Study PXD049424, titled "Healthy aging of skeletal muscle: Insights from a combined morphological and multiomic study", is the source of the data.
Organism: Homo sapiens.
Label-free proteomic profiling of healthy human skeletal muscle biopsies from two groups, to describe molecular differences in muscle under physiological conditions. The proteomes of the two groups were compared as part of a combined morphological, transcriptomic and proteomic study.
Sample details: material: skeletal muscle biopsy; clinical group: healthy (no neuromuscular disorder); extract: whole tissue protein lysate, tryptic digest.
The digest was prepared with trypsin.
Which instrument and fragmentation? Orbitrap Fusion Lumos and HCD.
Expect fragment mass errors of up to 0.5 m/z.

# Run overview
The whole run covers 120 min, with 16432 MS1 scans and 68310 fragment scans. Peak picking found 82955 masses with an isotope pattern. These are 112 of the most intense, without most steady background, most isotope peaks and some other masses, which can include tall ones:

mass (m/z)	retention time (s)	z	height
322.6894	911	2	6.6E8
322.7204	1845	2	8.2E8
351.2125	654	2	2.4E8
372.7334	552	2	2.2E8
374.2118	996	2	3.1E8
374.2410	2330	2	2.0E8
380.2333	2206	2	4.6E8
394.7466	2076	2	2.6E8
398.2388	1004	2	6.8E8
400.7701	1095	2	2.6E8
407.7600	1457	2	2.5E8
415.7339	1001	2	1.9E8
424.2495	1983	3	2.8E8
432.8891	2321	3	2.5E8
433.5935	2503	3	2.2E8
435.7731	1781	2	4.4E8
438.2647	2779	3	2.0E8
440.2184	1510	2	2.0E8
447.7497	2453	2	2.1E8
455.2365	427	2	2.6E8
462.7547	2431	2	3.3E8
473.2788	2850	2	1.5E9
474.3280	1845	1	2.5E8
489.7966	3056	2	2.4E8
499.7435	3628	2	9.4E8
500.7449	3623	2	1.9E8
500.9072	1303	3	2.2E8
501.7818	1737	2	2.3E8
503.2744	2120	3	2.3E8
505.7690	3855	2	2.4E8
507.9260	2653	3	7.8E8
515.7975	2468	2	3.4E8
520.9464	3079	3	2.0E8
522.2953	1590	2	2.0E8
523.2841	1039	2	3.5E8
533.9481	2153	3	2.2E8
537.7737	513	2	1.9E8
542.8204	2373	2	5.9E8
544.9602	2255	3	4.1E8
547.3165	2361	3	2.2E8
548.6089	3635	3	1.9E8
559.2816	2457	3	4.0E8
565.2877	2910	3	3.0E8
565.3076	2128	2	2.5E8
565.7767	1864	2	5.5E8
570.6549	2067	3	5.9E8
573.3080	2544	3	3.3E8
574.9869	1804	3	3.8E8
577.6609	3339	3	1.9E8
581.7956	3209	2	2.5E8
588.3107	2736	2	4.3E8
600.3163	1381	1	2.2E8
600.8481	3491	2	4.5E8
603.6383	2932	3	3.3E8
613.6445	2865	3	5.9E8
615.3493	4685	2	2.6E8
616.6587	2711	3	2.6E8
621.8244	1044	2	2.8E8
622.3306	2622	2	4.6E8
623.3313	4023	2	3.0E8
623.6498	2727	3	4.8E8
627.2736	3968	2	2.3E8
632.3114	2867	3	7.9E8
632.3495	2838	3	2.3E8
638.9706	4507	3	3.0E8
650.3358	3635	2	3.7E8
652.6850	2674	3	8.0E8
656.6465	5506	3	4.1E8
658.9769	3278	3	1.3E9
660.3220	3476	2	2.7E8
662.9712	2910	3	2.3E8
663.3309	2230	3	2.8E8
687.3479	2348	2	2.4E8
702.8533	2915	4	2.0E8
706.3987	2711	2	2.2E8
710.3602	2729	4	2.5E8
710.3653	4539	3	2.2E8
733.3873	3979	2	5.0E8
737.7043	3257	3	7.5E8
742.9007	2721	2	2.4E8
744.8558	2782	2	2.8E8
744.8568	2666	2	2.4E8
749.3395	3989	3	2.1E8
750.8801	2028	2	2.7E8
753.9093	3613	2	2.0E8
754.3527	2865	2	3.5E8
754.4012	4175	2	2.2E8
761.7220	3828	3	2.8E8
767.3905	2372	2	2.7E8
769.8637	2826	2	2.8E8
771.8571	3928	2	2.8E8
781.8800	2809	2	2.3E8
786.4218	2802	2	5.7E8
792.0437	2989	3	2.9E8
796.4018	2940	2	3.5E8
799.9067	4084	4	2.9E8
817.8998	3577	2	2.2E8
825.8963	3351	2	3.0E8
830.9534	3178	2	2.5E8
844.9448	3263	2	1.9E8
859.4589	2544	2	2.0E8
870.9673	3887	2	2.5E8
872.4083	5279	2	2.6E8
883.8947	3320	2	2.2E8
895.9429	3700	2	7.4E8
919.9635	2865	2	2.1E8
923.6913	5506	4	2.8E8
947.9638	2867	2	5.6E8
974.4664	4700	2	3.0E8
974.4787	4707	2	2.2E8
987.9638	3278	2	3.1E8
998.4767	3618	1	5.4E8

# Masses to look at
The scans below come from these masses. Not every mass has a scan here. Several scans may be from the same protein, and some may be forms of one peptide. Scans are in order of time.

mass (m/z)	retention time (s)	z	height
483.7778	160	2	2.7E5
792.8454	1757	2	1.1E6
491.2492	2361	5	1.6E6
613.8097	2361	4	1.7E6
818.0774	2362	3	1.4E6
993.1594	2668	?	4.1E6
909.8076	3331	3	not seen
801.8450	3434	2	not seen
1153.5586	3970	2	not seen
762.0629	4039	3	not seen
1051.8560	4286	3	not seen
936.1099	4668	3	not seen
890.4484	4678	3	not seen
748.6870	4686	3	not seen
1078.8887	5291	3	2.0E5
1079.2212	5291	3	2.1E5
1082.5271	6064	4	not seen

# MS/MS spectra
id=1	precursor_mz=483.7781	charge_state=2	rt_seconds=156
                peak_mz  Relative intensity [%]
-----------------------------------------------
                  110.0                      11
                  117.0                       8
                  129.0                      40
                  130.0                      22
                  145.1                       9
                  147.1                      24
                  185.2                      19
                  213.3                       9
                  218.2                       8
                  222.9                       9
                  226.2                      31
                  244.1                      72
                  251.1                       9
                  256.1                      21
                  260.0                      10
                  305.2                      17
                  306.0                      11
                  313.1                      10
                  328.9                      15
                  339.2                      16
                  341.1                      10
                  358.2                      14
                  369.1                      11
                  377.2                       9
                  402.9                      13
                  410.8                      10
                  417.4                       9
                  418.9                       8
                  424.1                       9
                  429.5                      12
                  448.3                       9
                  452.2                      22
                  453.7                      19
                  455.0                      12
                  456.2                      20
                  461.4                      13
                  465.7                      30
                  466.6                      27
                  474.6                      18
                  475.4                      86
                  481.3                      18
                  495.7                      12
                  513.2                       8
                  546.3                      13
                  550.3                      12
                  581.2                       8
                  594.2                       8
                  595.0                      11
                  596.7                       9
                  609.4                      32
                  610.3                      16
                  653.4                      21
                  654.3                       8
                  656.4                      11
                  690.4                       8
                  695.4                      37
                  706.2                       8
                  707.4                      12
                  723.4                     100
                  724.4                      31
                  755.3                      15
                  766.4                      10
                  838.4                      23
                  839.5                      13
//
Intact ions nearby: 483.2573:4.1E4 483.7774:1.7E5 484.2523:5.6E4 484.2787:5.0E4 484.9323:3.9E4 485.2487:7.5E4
Peptide matches:
1) RPNIQNPK	95%
Protein: Voltage-dependent calcium channel subunit alpha-2/delta-1 (CACNA2D1, P54289)
Labelled peaks: 723.4 -> b6, 244.1 -> y2, 129.0 -> a1 or y1-H2O, 609.4 -> b5, 724.4 -> b6 isotope, 226.2 -> a2, 147.1 -> y1, 481.3 -> b4, 610.3 -> b5 isotope, 358.2 -> y3

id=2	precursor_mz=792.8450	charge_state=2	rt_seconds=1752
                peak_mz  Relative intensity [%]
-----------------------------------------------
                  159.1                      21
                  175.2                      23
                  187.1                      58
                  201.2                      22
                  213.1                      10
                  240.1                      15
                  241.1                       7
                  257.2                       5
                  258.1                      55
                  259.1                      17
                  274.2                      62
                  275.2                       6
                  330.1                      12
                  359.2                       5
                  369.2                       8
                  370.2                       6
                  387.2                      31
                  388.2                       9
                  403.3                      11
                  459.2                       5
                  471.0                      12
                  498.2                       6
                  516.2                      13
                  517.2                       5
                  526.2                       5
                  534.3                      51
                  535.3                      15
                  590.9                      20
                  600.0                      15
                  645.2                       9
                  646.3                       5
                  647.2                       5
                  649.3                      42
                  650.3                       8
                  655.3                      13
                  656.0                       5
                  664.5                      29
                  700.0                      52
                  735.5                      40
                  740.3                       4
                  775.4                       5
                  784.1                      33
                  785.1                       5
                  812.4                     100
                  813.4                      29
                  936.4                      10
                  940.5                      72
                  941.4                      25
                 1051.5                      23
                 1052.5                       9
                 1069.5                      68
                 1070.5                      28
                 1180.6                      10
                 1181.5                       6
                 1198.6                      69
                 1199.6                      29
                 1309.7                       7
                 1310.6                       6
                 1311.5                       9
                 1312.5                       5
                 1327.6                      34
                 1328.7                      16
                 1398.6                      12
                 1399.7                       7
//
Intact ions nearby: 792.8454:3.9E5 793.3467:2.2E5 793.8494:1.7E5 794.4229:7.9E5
Peptide matches:
1) DAAEEEKYDMEVR	99%
Protein: Troponin I, fast skeletal muscle (TNNI2, P48788)
Labelled peaks: 812.4 -> y6, 940.5 -> y7, 1198.6 -> y9, 1069.5 -> y8, 274.2 -> y2, 187.1 -> b2, 258.1 -> b3, 700.0 -> y11++, 534.3 -> y4, 649.3 -> y5, 735.5 -> y12++, 1327.6 -> y10, 784.1 -> parent-H2O++, 387.2 -> b4, 1199.6 -> y9 isotope, 664.5 -> y10++, 813.4 -> y6 isotope, 1070.5 -> y8 isotope, 941.4 -> y7 isotope, 175.2 -> y1, 1051.5 -> b9, 159.1 -> a2, 590.9 -> y9-H2O++, 1328.7 -> y10 isotope, 535.3 -> y4 isotope, 240.1 -> b3-H2O, 600.0 -> y9++, 516.2 -> b5, 655.3 -> y10-H2O++, 1398.6 -> y11, 471.0 -> y7++, 403.3 -> y3, 1180.6 -> y9-H2O, 936.4 -> b8, 1052.5 -> b9 isotope, 1311.5 -> b11, 388.2 -> b4 isotope, 645.2 -> b6, 369.2 -> b4-H2O, 650.3 -> y5 isotope, 1399.7 -> y11 isotope, 1309.7 -> y10-H2O, 498.2 -> b5-H2O, 359.2 -> a4, 257.2 -> y2-NH3, 1312.5 -> b11 isotope

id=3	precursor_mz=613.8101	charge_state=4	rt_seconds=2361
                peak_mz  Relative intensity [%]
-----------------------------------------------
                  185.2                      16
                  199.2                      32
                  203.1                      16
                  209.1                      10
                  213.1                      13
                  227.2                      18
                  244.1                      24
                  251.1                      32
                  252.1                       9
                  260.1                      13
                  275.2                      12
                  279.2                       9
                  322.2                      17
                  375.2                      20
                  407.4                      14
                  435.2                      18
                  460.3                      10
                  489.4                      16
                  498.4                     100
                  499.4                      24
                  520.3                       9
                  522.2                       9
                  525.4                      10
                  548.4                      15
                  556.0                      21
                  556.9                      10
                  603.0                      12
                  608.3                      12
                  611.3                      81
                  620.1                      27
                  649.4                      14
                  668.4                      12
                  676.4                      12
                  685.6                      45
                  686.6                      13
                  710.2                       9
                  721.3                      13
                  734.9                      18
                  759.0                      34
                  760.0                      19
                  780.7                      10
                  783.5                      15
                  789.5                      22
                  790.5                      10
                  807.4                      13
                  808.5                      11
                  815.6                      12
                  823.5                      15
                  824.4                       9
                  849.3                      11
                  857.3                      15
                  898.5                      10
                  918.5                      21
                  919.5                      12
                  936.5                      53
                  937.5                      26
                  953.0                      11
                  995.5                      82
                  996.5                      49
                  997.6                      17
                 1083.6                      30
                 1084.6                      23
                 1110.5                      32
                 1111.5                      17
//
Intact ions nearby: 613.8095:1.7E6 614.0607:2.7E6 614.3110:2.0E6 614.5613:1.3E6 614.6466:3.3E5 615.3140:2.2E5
Peptide matches:
1) ILAHLTGTEFMQDPDEEHLKK	99%
Protein: Isoform 6 of PDZ and LIM domain protein 7 (PDLIM7, Q9NR12-6) (or a close relative)
Labelled peaks: 498.4 -> y8++, 995.5 -> y8, 936.5 -> b9, 996.5 -> y8 isotope, 685.6 -> y11++, 759.0 -> y12++, 1110.5 -> y9, 199.2 -> a2, 1083.6 -> b10, 620.1 -> y10++, 937.5 -> b9 isotope, 1084.6 -> b10 isotope, 789.5 -> b8-H2O, 918.5 -> b9-H2O, 556.0 -> y9++, 227.2 -> b2, 435.2 -> b4, 1111.5 -> y9 isotope, 823.5 -> y13++, 783.5 -> y6, 548.4 -> b5, 649.4 -> b6, 807.4 -> b8, 608.3 -> b11++, 919.5 -> b9-H2O isotope, 275.2 -> y2, 953.0 -> y16++, 780.7 -> y20+++, 790.5 -> b8-H2O isotope, 525.4 -> y4, 898.5 -> y7

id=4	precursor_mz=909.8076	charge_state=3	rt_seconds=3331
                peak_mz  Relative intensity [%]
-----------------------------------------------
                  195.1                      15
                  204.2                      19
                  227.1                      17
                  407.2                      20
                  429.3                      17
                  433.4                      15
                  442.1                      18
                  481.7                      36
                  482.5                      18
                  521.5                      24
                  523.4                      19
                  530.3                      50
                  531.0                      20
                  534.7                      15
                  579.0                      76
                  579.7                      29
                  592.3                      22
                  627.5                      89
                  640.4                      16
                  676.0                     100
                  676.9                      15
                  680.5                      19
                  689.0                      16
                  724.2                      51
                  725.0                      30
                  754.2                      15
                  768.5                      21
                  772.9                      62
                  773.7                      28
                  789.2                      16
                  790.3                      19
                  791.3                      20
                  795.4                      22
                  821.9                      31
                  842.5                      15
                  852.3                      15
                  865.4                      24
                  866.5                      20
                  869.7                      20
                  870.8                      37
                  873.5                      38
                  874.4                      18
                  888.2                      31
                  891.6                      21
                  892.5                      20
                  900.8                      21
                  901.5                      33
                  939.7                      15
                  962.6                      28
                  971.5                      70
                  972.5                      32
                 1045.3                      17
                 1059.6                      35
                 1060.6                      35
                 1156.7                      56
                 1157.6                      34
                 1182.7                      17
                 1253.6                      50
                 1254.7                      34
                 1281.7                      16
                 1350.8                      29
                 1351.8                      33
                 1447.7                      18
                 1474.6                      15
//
Peptide matches:
1) SRPLS[Phospho]PVATPPPPPPPPPPPPPSSQR	90%
2) S[Phospho]RPLSPVATPPPPPPPPPPPPPSSQR	5%
Protein: Leiomodin-2 (LMOD2, Q6P5Q4)
Labelled peaks, taking the likeliest candidate: 676.0 -> y13++, 627.5 -> y12++, 579.0 -> y11++, 971.5 -> b9-H2O or b19-H2O++, 772.9 -> y15++, 1156.7 -> y11, 724.2 -> y14++, 1253.6 -> y12, 530.3 -> y10++, 481.7 -> y9++, 1059.6 -> y10, 1157.6 -> y11 isotope, 1254.7 -> y12 isotope, 821.9 -> y16++, 1350.8 -> y13, 962.6 -> y9, 865.4 -> y8, 592.3 -> b11++ or b12-H3PO4++, 891.6 -> b9-H3PO4, 768.5 -> y7, 680.5 -> b13-H2O++, 523.4 -> b5-H3PO4, 1447.7 -> y14, 1182.7 -> b12-H3PO4, 1045.3 -> y21-H2O++, 640.4 -> b13-H3PO4++, 689.0 -> b14-H3PO4++, 433.4 -> y8++

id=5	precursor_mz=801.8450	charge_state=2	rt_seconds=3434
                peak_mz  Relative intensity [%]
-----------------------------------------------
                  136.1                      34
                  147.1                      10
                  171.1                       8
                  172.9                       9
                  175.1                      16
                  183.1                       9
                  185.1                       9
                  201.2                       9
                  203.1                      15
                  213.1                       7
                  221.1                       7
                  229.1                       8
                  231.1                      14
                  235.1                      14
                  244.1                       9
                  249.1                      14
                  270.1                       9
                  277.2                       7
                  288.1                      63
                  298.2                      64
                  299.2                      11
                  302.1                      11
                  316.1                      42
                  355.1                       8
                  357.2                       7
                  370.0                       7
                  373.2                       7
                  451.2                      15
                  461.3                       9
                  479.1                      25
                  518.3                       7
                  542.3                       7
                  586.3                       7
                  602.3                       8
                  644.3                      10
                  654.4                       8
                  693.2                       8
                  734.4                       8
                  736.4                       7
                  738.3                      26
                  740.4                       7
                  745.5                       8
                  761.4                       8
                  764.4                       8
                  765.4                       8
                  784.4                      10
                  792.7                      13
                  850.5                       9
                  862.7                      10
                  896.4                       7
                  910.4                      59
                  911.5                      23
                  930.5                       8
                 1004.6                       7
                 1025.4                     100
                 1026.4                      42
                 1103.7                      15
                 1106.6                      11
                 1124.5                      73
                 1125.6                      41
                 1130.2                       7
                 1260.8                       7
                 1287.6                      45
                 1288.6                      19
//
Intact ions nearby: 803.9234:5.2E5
Peptide matches:
1) DSLYVDGDCTMDIR	90%
Protein: Profilin-2 (PFN2, P35080)
Labelled peaks: 1025.4 -> y9, 1124.5 -> y10, 298.2 -> b3-H2O, 288.1 -> a3 or y2, 910.4 -> y8, 1287.6 -> y11, 316.1 -> b3, 1026.4 -> y9 isotope, 1125.6 -> y10 isotope, 136.1 -> Y immonium, 738.3 -> y6, 479.1 -> b4, 911.5 -> y8 isotope, 1288.6 -> y11 isotope, 175.1 -> y1 or a2, 451.2 -> a4, 203.1 -> b2, 792.7 -> parent-H2O++, 644.3 -> y11++, 270.1 -> y2-H2O, 185.1 -> b2-H2O, 693.2 -> b6

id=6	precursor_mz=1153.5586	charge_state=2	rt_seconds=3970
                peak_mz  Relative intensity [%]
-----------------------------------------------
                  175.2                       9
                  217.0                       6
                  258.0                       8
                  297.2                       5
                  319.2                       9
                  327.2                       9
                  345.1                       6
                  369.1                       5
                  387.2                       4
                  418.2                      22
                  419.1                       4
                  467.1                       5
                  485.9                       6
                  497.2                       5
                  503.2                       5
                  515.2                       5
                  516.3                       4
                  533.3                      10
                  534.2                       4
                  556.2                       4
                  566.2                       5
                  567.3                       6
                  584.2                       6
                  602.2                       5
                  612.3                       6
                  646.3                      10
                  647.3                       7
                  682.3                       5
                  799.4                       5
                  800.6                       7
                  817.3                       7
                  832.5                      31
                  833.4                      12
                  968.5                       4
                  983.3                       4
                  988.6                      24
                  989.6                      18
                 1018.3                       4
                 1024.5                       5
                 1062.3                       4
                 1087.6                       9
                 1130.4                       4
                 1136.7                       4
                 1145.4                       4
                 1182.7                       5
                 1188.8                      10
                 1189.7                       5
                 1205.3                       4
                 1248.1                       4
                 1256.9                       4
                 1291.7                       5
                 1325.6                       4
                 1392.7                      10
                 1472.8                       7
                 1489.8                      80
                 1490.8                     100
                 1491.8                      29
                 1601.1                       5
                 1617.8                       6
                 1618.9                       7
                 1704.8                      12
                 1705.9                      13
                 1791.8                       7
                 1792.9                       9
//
Peptide matches:
1) VASEQSSQPTCTVGVWIDVGSR	90%
Protein: Cytochrome b-c1 complex subunit 1, mitochondrial (UQCRC1, P31930)
Labelled peaks: 1489.8 -> y14, 832.5 -> y7, 988.6 -> y9, 418.2 -> y4, 989.6 -> y9 isotope, 1705.9 -> y16 isotope, 833.4 -> y7 isotope, 1704.8 -> y16, 1188.8 -> y11, 533.3 -> y5, 646.3 -> y6, 1392.7 -> y13, 175.2 -> y1, 1792.9 -> y17 isotope, 1087.6 -> y10, 319.2 -> y3, 258.0 -> b3, 1618.9 -> y15 isotope, 817.3 -> b8, 1791.8 -> y17, 1472.8 -> y14-NH3, 1617.8 -> y15, 584.2 -> b6-H2O, 497.2 -> b5-H2O, 1291.7 -> y12, 602.2 -> b6, 1189.7 -> y11 isotope, 369.1 -> b4-H2O, 799.4 -> b8-H2O, 419.1 -> y4 isotope, 387.2 -> b4, 534.2 -> y5 isotope

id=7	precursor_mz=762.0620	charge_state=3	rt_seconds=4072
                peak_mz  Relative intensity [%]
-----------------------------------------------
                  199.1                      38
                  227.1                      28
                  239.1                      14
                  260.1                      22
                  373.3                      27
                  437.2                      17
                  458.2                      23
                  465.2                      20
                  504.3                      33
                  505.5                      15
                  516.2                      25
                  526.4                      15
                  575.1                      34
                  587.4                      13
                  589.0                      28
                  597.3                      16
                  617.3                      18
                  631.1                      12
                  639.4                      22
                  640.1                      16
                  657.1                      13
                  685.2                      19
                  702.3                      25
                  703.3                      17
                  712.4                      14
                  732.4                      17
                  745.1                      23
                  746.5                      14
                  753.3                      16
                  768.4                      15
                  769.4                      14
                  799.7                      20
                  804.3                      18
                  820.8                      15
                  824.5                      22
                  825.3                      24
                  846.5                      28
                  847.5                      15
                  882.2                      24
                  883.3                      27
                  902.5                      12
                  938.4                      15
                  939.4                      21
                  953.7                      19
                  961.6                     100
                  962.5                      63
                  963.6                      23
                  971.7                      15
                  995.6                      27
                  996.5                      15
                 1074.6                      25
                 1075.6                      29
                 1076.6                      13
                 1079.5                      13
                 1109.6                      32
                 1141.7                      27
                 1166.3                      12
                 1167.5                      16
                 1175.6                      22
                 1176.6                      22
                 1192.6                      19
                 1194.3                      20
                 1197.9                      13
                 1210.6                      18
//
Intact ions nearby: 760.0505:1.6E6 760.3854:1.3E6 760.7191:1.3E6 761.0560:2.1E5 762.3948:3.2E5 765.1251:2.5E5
Peptide matches: unknown

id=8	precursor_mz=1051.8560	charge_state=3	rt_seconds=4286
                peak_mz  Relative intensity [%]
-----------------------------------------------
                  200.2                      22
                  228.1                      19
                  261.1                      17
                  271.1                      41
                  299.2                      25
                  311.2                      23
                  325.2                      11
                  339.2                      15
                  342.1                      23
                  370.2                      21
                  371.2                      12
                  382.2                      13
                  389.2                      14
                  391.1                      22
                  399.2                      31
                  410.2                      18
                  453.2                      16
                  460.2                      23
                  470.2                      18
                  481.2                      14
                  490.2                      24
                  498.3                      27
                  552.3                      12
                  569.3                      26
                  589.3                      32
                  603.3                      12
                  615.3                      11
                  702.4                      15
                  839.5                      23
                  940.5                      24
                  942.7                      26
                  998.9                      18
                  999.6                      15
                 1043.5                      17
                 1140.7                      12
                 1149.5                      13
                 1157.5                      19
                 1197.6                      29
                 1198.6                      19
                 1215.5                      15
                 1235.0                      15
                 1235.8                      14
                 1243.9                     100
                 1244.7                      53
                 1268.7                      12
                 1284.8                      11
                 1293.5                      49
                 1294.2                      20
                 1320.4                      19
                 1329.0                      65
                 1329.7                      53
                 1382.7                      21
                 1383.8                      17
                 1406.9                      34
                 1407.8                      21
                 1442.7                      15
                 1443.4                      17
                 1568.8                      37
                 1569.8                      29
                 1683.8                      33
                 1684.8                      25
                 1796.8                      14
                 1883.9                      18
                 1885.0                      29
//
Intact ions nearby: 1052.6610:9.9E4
Peptide matches:
1) AAQAGVAVGDW[Dioxidation]VLSIDGENAGSLTHIEAQNK	85%
Protein: Isoform 6 of PDZ and LIM domain protein 7 (PDLIM7, Q9NR12-6) (or a close relative)
Labelled peaks: 1243.9 -> y23++, 1329.0 -> y25++, 1329.7 -> a14, 1293.5 -> y24++, 271.1 -> b3, 1568.8 -> y15, 1406.9 -> y27++, 1683.8 -> y16, 589.3 -> y5, 399.2 -> b5, 1197.6 -> y11, 1569.8 -> y15 isotope, 498.3 -> b6, 569.3 -> b7, 942.7 -> y18++, 1684.8 -> y16 isotope, 940.5 -> y8, 460.2 -> y4, 839.5 -> y7, 342.1 -> b4, 200.2 -> b5++, 1382.7 -> y13, 1198.6 -> y11 isotope, 1157.5 -> b12 or y21++, 1883.9 -> y18, 1383.8 -> y13 isotope, 261.1 -> y2, 1215.5 -> y22++, 1442.7 -> y28++, 702.4 -> y6, 1796.8 -> y17, 389.2 -> y3, 481.2 -> b6-NH3, 382.2 -> b5-NH3, 552.3 -> b7-NH3, 1268.7 -> y12, 1140.7 -> y10, 325.2 -> b4-NH3

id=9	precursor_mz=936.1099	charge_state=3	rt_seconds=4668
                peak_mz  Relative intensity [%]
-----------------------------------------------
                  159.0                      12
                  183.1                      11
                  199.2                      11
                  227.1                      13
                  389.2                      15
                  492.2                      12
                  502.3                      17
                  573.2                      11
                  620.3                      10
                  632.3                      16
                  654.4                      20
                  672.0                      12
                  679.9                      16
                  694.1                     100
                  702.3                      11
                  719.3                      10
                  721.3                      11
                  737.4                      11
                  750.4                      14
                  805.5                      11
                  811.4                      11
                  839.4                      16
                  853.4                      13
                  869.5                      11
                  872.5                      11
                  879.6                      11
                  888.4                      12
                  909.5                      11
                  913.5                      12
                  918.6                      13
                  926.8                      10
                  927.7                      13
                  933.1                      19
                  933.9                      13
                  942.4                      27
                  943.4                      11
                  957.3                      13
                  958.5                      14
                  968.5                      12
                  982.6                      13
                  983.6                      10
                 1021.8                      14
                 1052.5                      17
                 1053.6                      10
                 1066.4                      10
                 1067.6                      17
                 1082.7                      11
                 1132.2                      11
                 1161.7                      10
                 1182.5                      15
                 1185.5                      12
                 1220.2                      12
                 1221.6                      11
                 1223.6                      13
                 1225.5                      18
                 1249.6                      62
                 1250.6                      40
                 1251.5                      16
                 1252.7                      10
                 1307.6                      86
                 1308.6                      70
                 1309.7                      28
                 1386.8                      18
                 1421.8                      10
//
Peptide matches:
1) [-17.0265]-QNYLAEHCPPLHIPGSMSEVQELCK	90%
Protein: Troponin I, fast skeletal muscle (TNNI2, P48788)
Labelled peaks: 694.1 -> b12++, 1307.6 -> y12, 1308.6 -> y12 isotope, 1249.6 -> b11, 1250.6 -> b11 isotope, 942.4 -> b8, 654.4 -> y12++, 933.1 -> y17++, 502.3 -> b4, 839.4 -> b7, 389.2 -> b3, 750.4 -> b13++, 853.4 -> b23+++, 927.7 -> b17-H2O++, 492.2 -> y4, 943.4 -> b8 isotope, 573.2 -> b5, 1221.6 -> a11, 811.4 -> a7, 719.3 -> y6, 620.3 -> y5, 1066.4 -> y9

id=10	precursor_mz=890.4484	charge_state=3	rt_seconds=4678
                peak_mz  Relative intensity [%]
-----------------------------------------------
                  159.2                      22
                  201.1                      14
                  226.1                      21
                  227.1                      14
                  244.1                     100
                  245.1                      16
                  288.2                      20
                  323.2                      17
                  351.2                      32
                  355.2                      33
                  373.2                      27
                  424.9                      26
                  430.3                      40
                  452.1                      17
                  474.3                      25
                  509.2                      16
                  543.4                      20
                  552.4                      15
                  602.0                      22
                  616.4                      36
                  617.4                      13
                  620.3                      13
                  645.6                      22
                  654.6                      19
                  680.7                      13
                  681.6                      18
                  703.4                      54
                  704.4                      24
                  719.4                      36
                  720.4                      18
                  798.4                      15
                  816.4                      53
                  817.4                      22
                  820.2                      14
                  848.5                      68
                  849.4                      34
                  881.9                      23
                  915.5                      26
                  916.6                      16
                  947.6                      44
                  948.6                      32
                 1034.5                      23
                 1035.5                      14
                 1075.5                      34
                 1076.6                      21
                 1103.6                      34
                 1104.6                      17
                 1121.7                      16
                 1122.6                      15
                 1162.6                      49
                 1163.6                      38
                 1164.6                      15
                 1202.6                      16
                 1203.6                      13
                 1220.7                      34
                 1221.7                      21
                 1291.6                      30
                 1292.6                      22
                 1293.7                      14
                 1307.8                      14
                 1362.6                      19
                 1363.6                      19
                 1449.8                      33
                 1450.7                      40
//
Peptide matches:
1) AEMDAAIASCKRAFPAWADTSVLSR picked at isotope +2	35%
Protein: Methylmalonate-semialdehyde/malonate-semialdehyde dehydrogenase [acylating], mitochondrial (ALDH6A1, Q02252), if the peptide is right
Labelled peaks: 848.5 -> y8, 703.4 -> b20+++, 1075.5 -> y20++, 849.4 -> y8 isotope, 424.9 -> y8++, 474.3 -> y4, 1034.5 -> y9, 159.2 -> W immonium, 602.0 -> y11++, 543.4 -> y5-H2O, 1202.6 -> y11, 1035.5 -> y9 isotope, 201.1 -> b2

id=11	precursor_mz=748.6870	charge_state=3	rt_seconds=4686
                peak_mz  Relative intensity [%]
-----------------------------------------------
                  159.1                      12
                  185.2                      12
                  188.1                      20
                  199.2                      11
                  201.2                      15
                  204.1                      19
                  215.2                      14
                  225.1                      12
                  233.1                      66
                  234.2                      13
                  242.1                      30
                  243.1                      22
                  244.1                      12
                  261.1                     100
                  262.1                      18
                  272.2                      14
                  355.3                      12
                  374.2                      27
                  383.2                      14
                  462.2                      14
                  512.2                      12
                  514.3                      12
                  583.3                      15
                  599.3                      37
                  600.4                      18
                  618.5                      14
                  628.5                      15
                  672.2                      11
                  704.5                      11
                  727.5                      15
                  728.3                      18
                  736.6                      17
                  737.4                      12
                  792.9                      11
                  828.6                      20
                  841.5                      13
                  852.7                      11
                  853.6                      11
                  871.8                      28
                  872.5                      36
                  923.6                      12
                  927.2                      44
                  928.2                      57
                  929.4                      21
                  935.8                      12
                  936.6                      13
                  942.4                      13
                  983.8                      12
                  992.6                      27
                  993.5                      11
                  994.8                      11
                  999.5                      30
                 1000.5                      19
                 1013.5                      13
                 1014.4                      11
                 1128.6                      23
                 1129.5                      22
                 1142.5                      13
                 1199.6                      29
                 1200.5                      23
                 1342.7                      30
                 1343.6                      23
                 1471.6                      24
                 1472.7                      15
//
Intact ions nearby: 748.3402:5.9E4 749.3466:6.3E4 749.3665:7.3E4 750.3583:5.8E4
Peptide matches: no reliable match

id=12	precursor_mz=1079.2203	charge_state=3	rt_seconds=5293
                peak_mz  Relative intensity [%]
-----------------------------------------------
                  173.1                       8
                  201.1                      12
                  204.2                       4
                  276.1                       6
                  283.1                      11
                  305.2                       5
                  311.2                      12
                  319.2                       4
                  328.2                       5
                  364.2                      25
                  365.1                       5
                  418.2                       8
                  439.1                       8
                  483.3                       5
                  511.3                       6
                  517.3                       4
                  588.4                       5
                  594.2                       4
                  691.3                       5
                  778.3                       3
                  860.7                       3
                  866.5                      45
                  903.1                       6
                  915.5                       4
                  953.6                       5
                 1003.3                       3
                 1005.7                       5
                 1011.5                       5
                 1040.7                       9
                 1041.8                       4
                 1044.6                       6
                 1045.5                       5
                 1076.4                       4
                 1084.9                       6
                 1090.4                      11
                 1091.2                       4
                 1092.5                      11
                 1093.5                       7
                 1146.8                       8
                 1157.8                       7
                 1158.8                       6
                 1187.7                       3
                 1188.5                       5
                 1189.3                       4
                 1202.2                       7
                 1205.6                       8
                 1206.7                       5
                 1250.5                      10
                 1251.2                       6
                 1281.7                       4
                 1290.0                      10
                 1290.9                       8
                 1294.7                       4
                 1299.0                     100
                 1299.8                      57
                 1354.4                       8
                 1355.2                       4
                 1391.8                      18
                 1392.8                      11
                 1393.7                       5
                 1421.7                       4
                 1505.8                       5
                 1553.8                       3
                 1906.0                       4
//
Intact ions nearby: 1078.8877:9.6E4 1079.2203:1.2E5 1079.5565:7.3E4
Peptide matches:
1) SIYFQPPSFYVSAQDLPHIENGGVAVLTGK picked at isotope +1	65%
2) SIYFQPPSFYVSAQ[Deamidated]DLPHIENGGVAVLTGK	15%
Protein: Apoptosis-inducing factor 1, mitochondrial (AIFM1, O95831), if the peptide is right
Labelled peaks, taking the likeliest candidate: 1299.0 -> y25++, 364.2 -> b3, 1391.8 -> y14, 201.1 -> b2, 311.2 -> b5-H2O++, 1392.8 -> y14 isotope, 1290.0 -> y25-H2O++, 1250.5 -> y24++, 173.1 -> a2, 418.2 -> y4, 1157.8 -> y12, 1044.6 -> y11, 511.3 -> b4, 1158.8 -> y12 isotope, 953.6 -> y19++, 305.2 -> y3, 588.4 -> y6, 483.3 -> a4, 1045.5 -> y11 isotope, 365.1 -> b3 isotope, 517.3 -> y5, 915.5 -> y10, 1906.0 -> y19, 204.2 -> y2, 1294.7 -> y13, 1003.3 -> y20++

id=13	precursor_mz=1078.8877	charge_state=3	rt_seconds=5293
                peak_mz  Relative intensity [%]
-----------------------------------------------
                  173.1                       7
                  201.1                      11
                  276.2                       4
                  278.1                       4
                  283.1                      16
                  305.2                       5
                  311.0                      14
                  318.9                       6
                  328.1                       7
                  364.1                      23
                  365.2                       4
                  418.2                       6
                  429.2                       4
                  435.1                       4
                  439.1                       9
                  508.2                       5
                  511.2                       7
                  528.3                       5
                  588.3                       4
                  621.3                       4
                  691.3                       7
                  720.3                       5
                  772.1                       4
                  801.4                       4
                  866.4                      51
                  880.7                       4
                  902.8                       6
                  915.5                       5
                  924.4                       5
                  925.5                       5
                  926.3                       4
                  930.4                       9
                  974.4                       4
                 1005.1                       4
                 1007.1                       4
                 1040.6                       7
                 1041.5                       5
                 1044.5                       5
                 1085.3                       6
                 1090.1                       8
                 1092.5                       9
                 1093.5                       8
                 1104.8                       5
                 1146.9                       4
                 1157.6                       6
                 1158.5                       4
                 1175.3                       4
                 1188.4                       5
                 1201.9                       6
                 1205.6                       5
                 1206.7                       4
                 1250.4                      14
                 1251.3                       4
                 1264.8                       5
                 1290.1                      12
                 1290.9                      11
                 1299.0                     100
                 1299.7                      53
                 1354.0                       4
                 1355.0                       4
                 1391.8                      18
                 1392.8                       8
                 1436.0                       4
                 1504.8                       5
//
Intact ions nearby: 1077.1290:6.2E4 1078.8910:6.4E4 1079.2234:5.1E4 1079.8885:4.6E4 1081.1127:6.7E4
Peptide matches:
1) SIYFQPPSFYVSAQDLPHIENGGVAVLTGK	99%
Protein: Apoptosis-inducing factor 1, mitochondrial (AIFM1, O95831)
Labelled peaks: 1299.0 -> y25++, 866.4 -> b15++ or y25+++, 364.1 -> b3, 1391.8 -> y14, 1250.4 -> y24++, 1290.1 -> y25-NH3++ or y25-H2O++, 201.1 -> b2, 1392.8 -> y14 isotope, 511.2 -> b4, 173.1 -> a2, 1157.6 -> y12, 418.2 -> y4, 1044.5 -> y11, 305.2 -> y3, 1504.8 -> y15, 915.5 -> y10, 1158.5 -> y12 isotope, 365.2 -> b3 isotope, 588.3 -> y6, 621.3 -> b5-H2O

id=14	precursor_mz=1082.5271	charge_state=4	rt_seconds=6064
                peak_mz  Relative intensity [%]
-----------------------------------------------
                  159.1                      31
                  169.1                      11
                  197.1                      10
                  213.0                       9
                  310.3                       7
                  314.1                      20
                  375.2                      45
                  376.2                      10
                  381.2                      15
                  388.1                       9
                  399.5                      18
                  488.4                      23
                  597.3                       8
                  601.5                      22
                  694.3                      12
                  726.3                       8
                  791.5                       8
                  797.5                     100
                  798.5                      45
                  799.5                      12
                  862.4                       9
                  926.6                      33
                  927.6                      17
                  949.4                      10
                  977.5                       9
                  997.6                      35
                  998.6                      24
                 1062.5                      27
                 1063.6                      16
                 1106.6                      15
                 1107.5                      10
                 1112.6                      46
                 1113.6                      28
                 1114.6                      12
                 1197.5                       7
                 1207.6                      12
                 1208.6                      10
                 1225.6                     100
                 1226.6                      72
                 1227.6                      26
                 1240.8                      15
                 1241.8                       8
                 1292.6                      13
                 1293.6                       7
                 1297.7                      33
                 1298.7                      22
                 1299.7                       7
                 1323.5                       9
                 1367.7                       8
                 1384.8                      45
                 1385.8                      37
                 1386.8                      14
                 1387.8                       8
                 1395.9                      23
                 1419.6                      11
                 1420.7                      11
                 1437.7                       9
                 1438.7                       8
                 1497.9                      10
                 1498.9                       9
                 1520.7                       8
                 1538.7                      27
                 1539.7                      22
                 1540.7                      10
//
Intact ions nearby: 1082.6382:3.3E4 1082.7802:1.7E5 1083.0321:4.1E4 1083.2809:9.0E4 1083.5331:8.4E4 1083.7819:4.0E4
Peptide matches:
1) KSDLFQDDLYPDTPGPEPALEADEWLSGQDAEPVLISLR	90%
Protein: Coronin-6 (CORO6, Q6QEF8)
Labelled peaks: 1225.6 -> b10, 797.5 -> y7, 1226.6 -> b10 isotope, 1112.6 -> y10, 375.2 -> y3, 1384.8 -> y13, 798.5 -> y7 isotope, 1385.8 -> y13 isotope, 997.6 -> y9, 926.6 -> y8, 1297.7 -> y12, 159.1 -> W immonium, 1113.6 -> y10 isotope, 1062.5 -> b9, 1538.7 -> b13, 998.6 -> y9 isotope, 488.4 -> y4, 601.5 -> y5, 1539.7 -> b13 isotope, 1298.7 -> y12 isotope, 314.1 -> b3-NH3, 399.5 -> y7++, 927.6 -> y8 isotope, 1063.6 -> b9 isotope, 1240.8 -> y11, 1207.6 -> b10-H2O, 1420.7 -> b12-NH3, 1419.6 -> b12-H2O, 376.2 -> y3 isotope, 949.4 -> b8, 1497.9 -> y14, 1498.9 -> y14 isotope, 1437.7 -> b12, 1241.8 -> y11 isotope, 1438.7 -> b12 isotope, 1367.7 -> y13-NH3, 1520.7 -> b13-H2O, 1197.5 -> a10

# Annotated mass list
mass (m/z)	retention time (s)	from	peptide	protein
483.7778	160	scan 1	RPNIQNPK	CACNA2D1
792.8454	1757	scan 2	DAAEEEKYDMEVR	TNNI2
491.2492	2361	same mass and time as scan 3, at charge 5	ILAHLTGTEFMQDPDEEHLKK	PDLIM7 (or a close relative)
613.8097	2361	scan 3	ILAHLTGTEFMQDPDEEHLKK	PDLIM7 (or a close relative)
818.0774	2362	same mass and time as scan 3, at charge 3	ILAHLTGTEFMQDPDEEHLKK	PDLIM7 (or a close relative)
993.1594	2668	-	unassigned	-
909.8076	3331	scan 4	SRPLS[Phospho]PVATPPPPPPPPPPPPPSSQR (site uncertain)	LMOD2
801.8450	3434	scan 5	DSLYVDGDCTMDIR	PFN2
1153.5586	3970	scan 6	VASEQSSQPTCTVGVWIDVGSR	UQCRC1
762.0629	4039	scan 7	unassigned	-
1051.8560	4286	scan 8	AAQAGVAVGDW[Dioxidation]VLSIDGENAGSLTHIEAQNK	PDLIM7 (or a close relative)
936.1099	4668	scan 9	[-17.0265]-QNYLAEHCPPLHIPGSMSEVQELCK	TNNI2
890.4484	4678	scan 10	AEMDAAIASCKRAFPAWADTSVLSR picked at isotope +2 (only a guess)	ALDH6A1, if the peptide is right
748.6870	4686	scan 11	unassigned	-
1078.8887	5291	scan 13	SIYFQPPSFYVSAQDLPHIENGGVAVLTGK	AIFM1
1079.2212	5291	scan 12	SIYFQPPSFYVSAQDLPHIENGGVAVLTGK picked at isotope +1 (uncertain)	AIFM1, if the peptide is right
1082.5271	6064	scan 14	KSDLFQDDLYPDTPGPEPALEADEWLSGQDAEPVLISLR	CORO6

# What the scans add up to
- Scans 2 and 9: 2 peptides of Troponin I, fast skeletal muscle (TNNI2, P48788). These scans cover residues 42-66 and 73-85 of its 182 residues.
- Scans 3 and 8: 2 peptides of Isoform 6 of PDZ and LIM domain protein 7 (PDLIM7, Q9NR12-6). These scans cover residues 39-69 and 169-189 of its 222 residues. Each could also come from a close relative.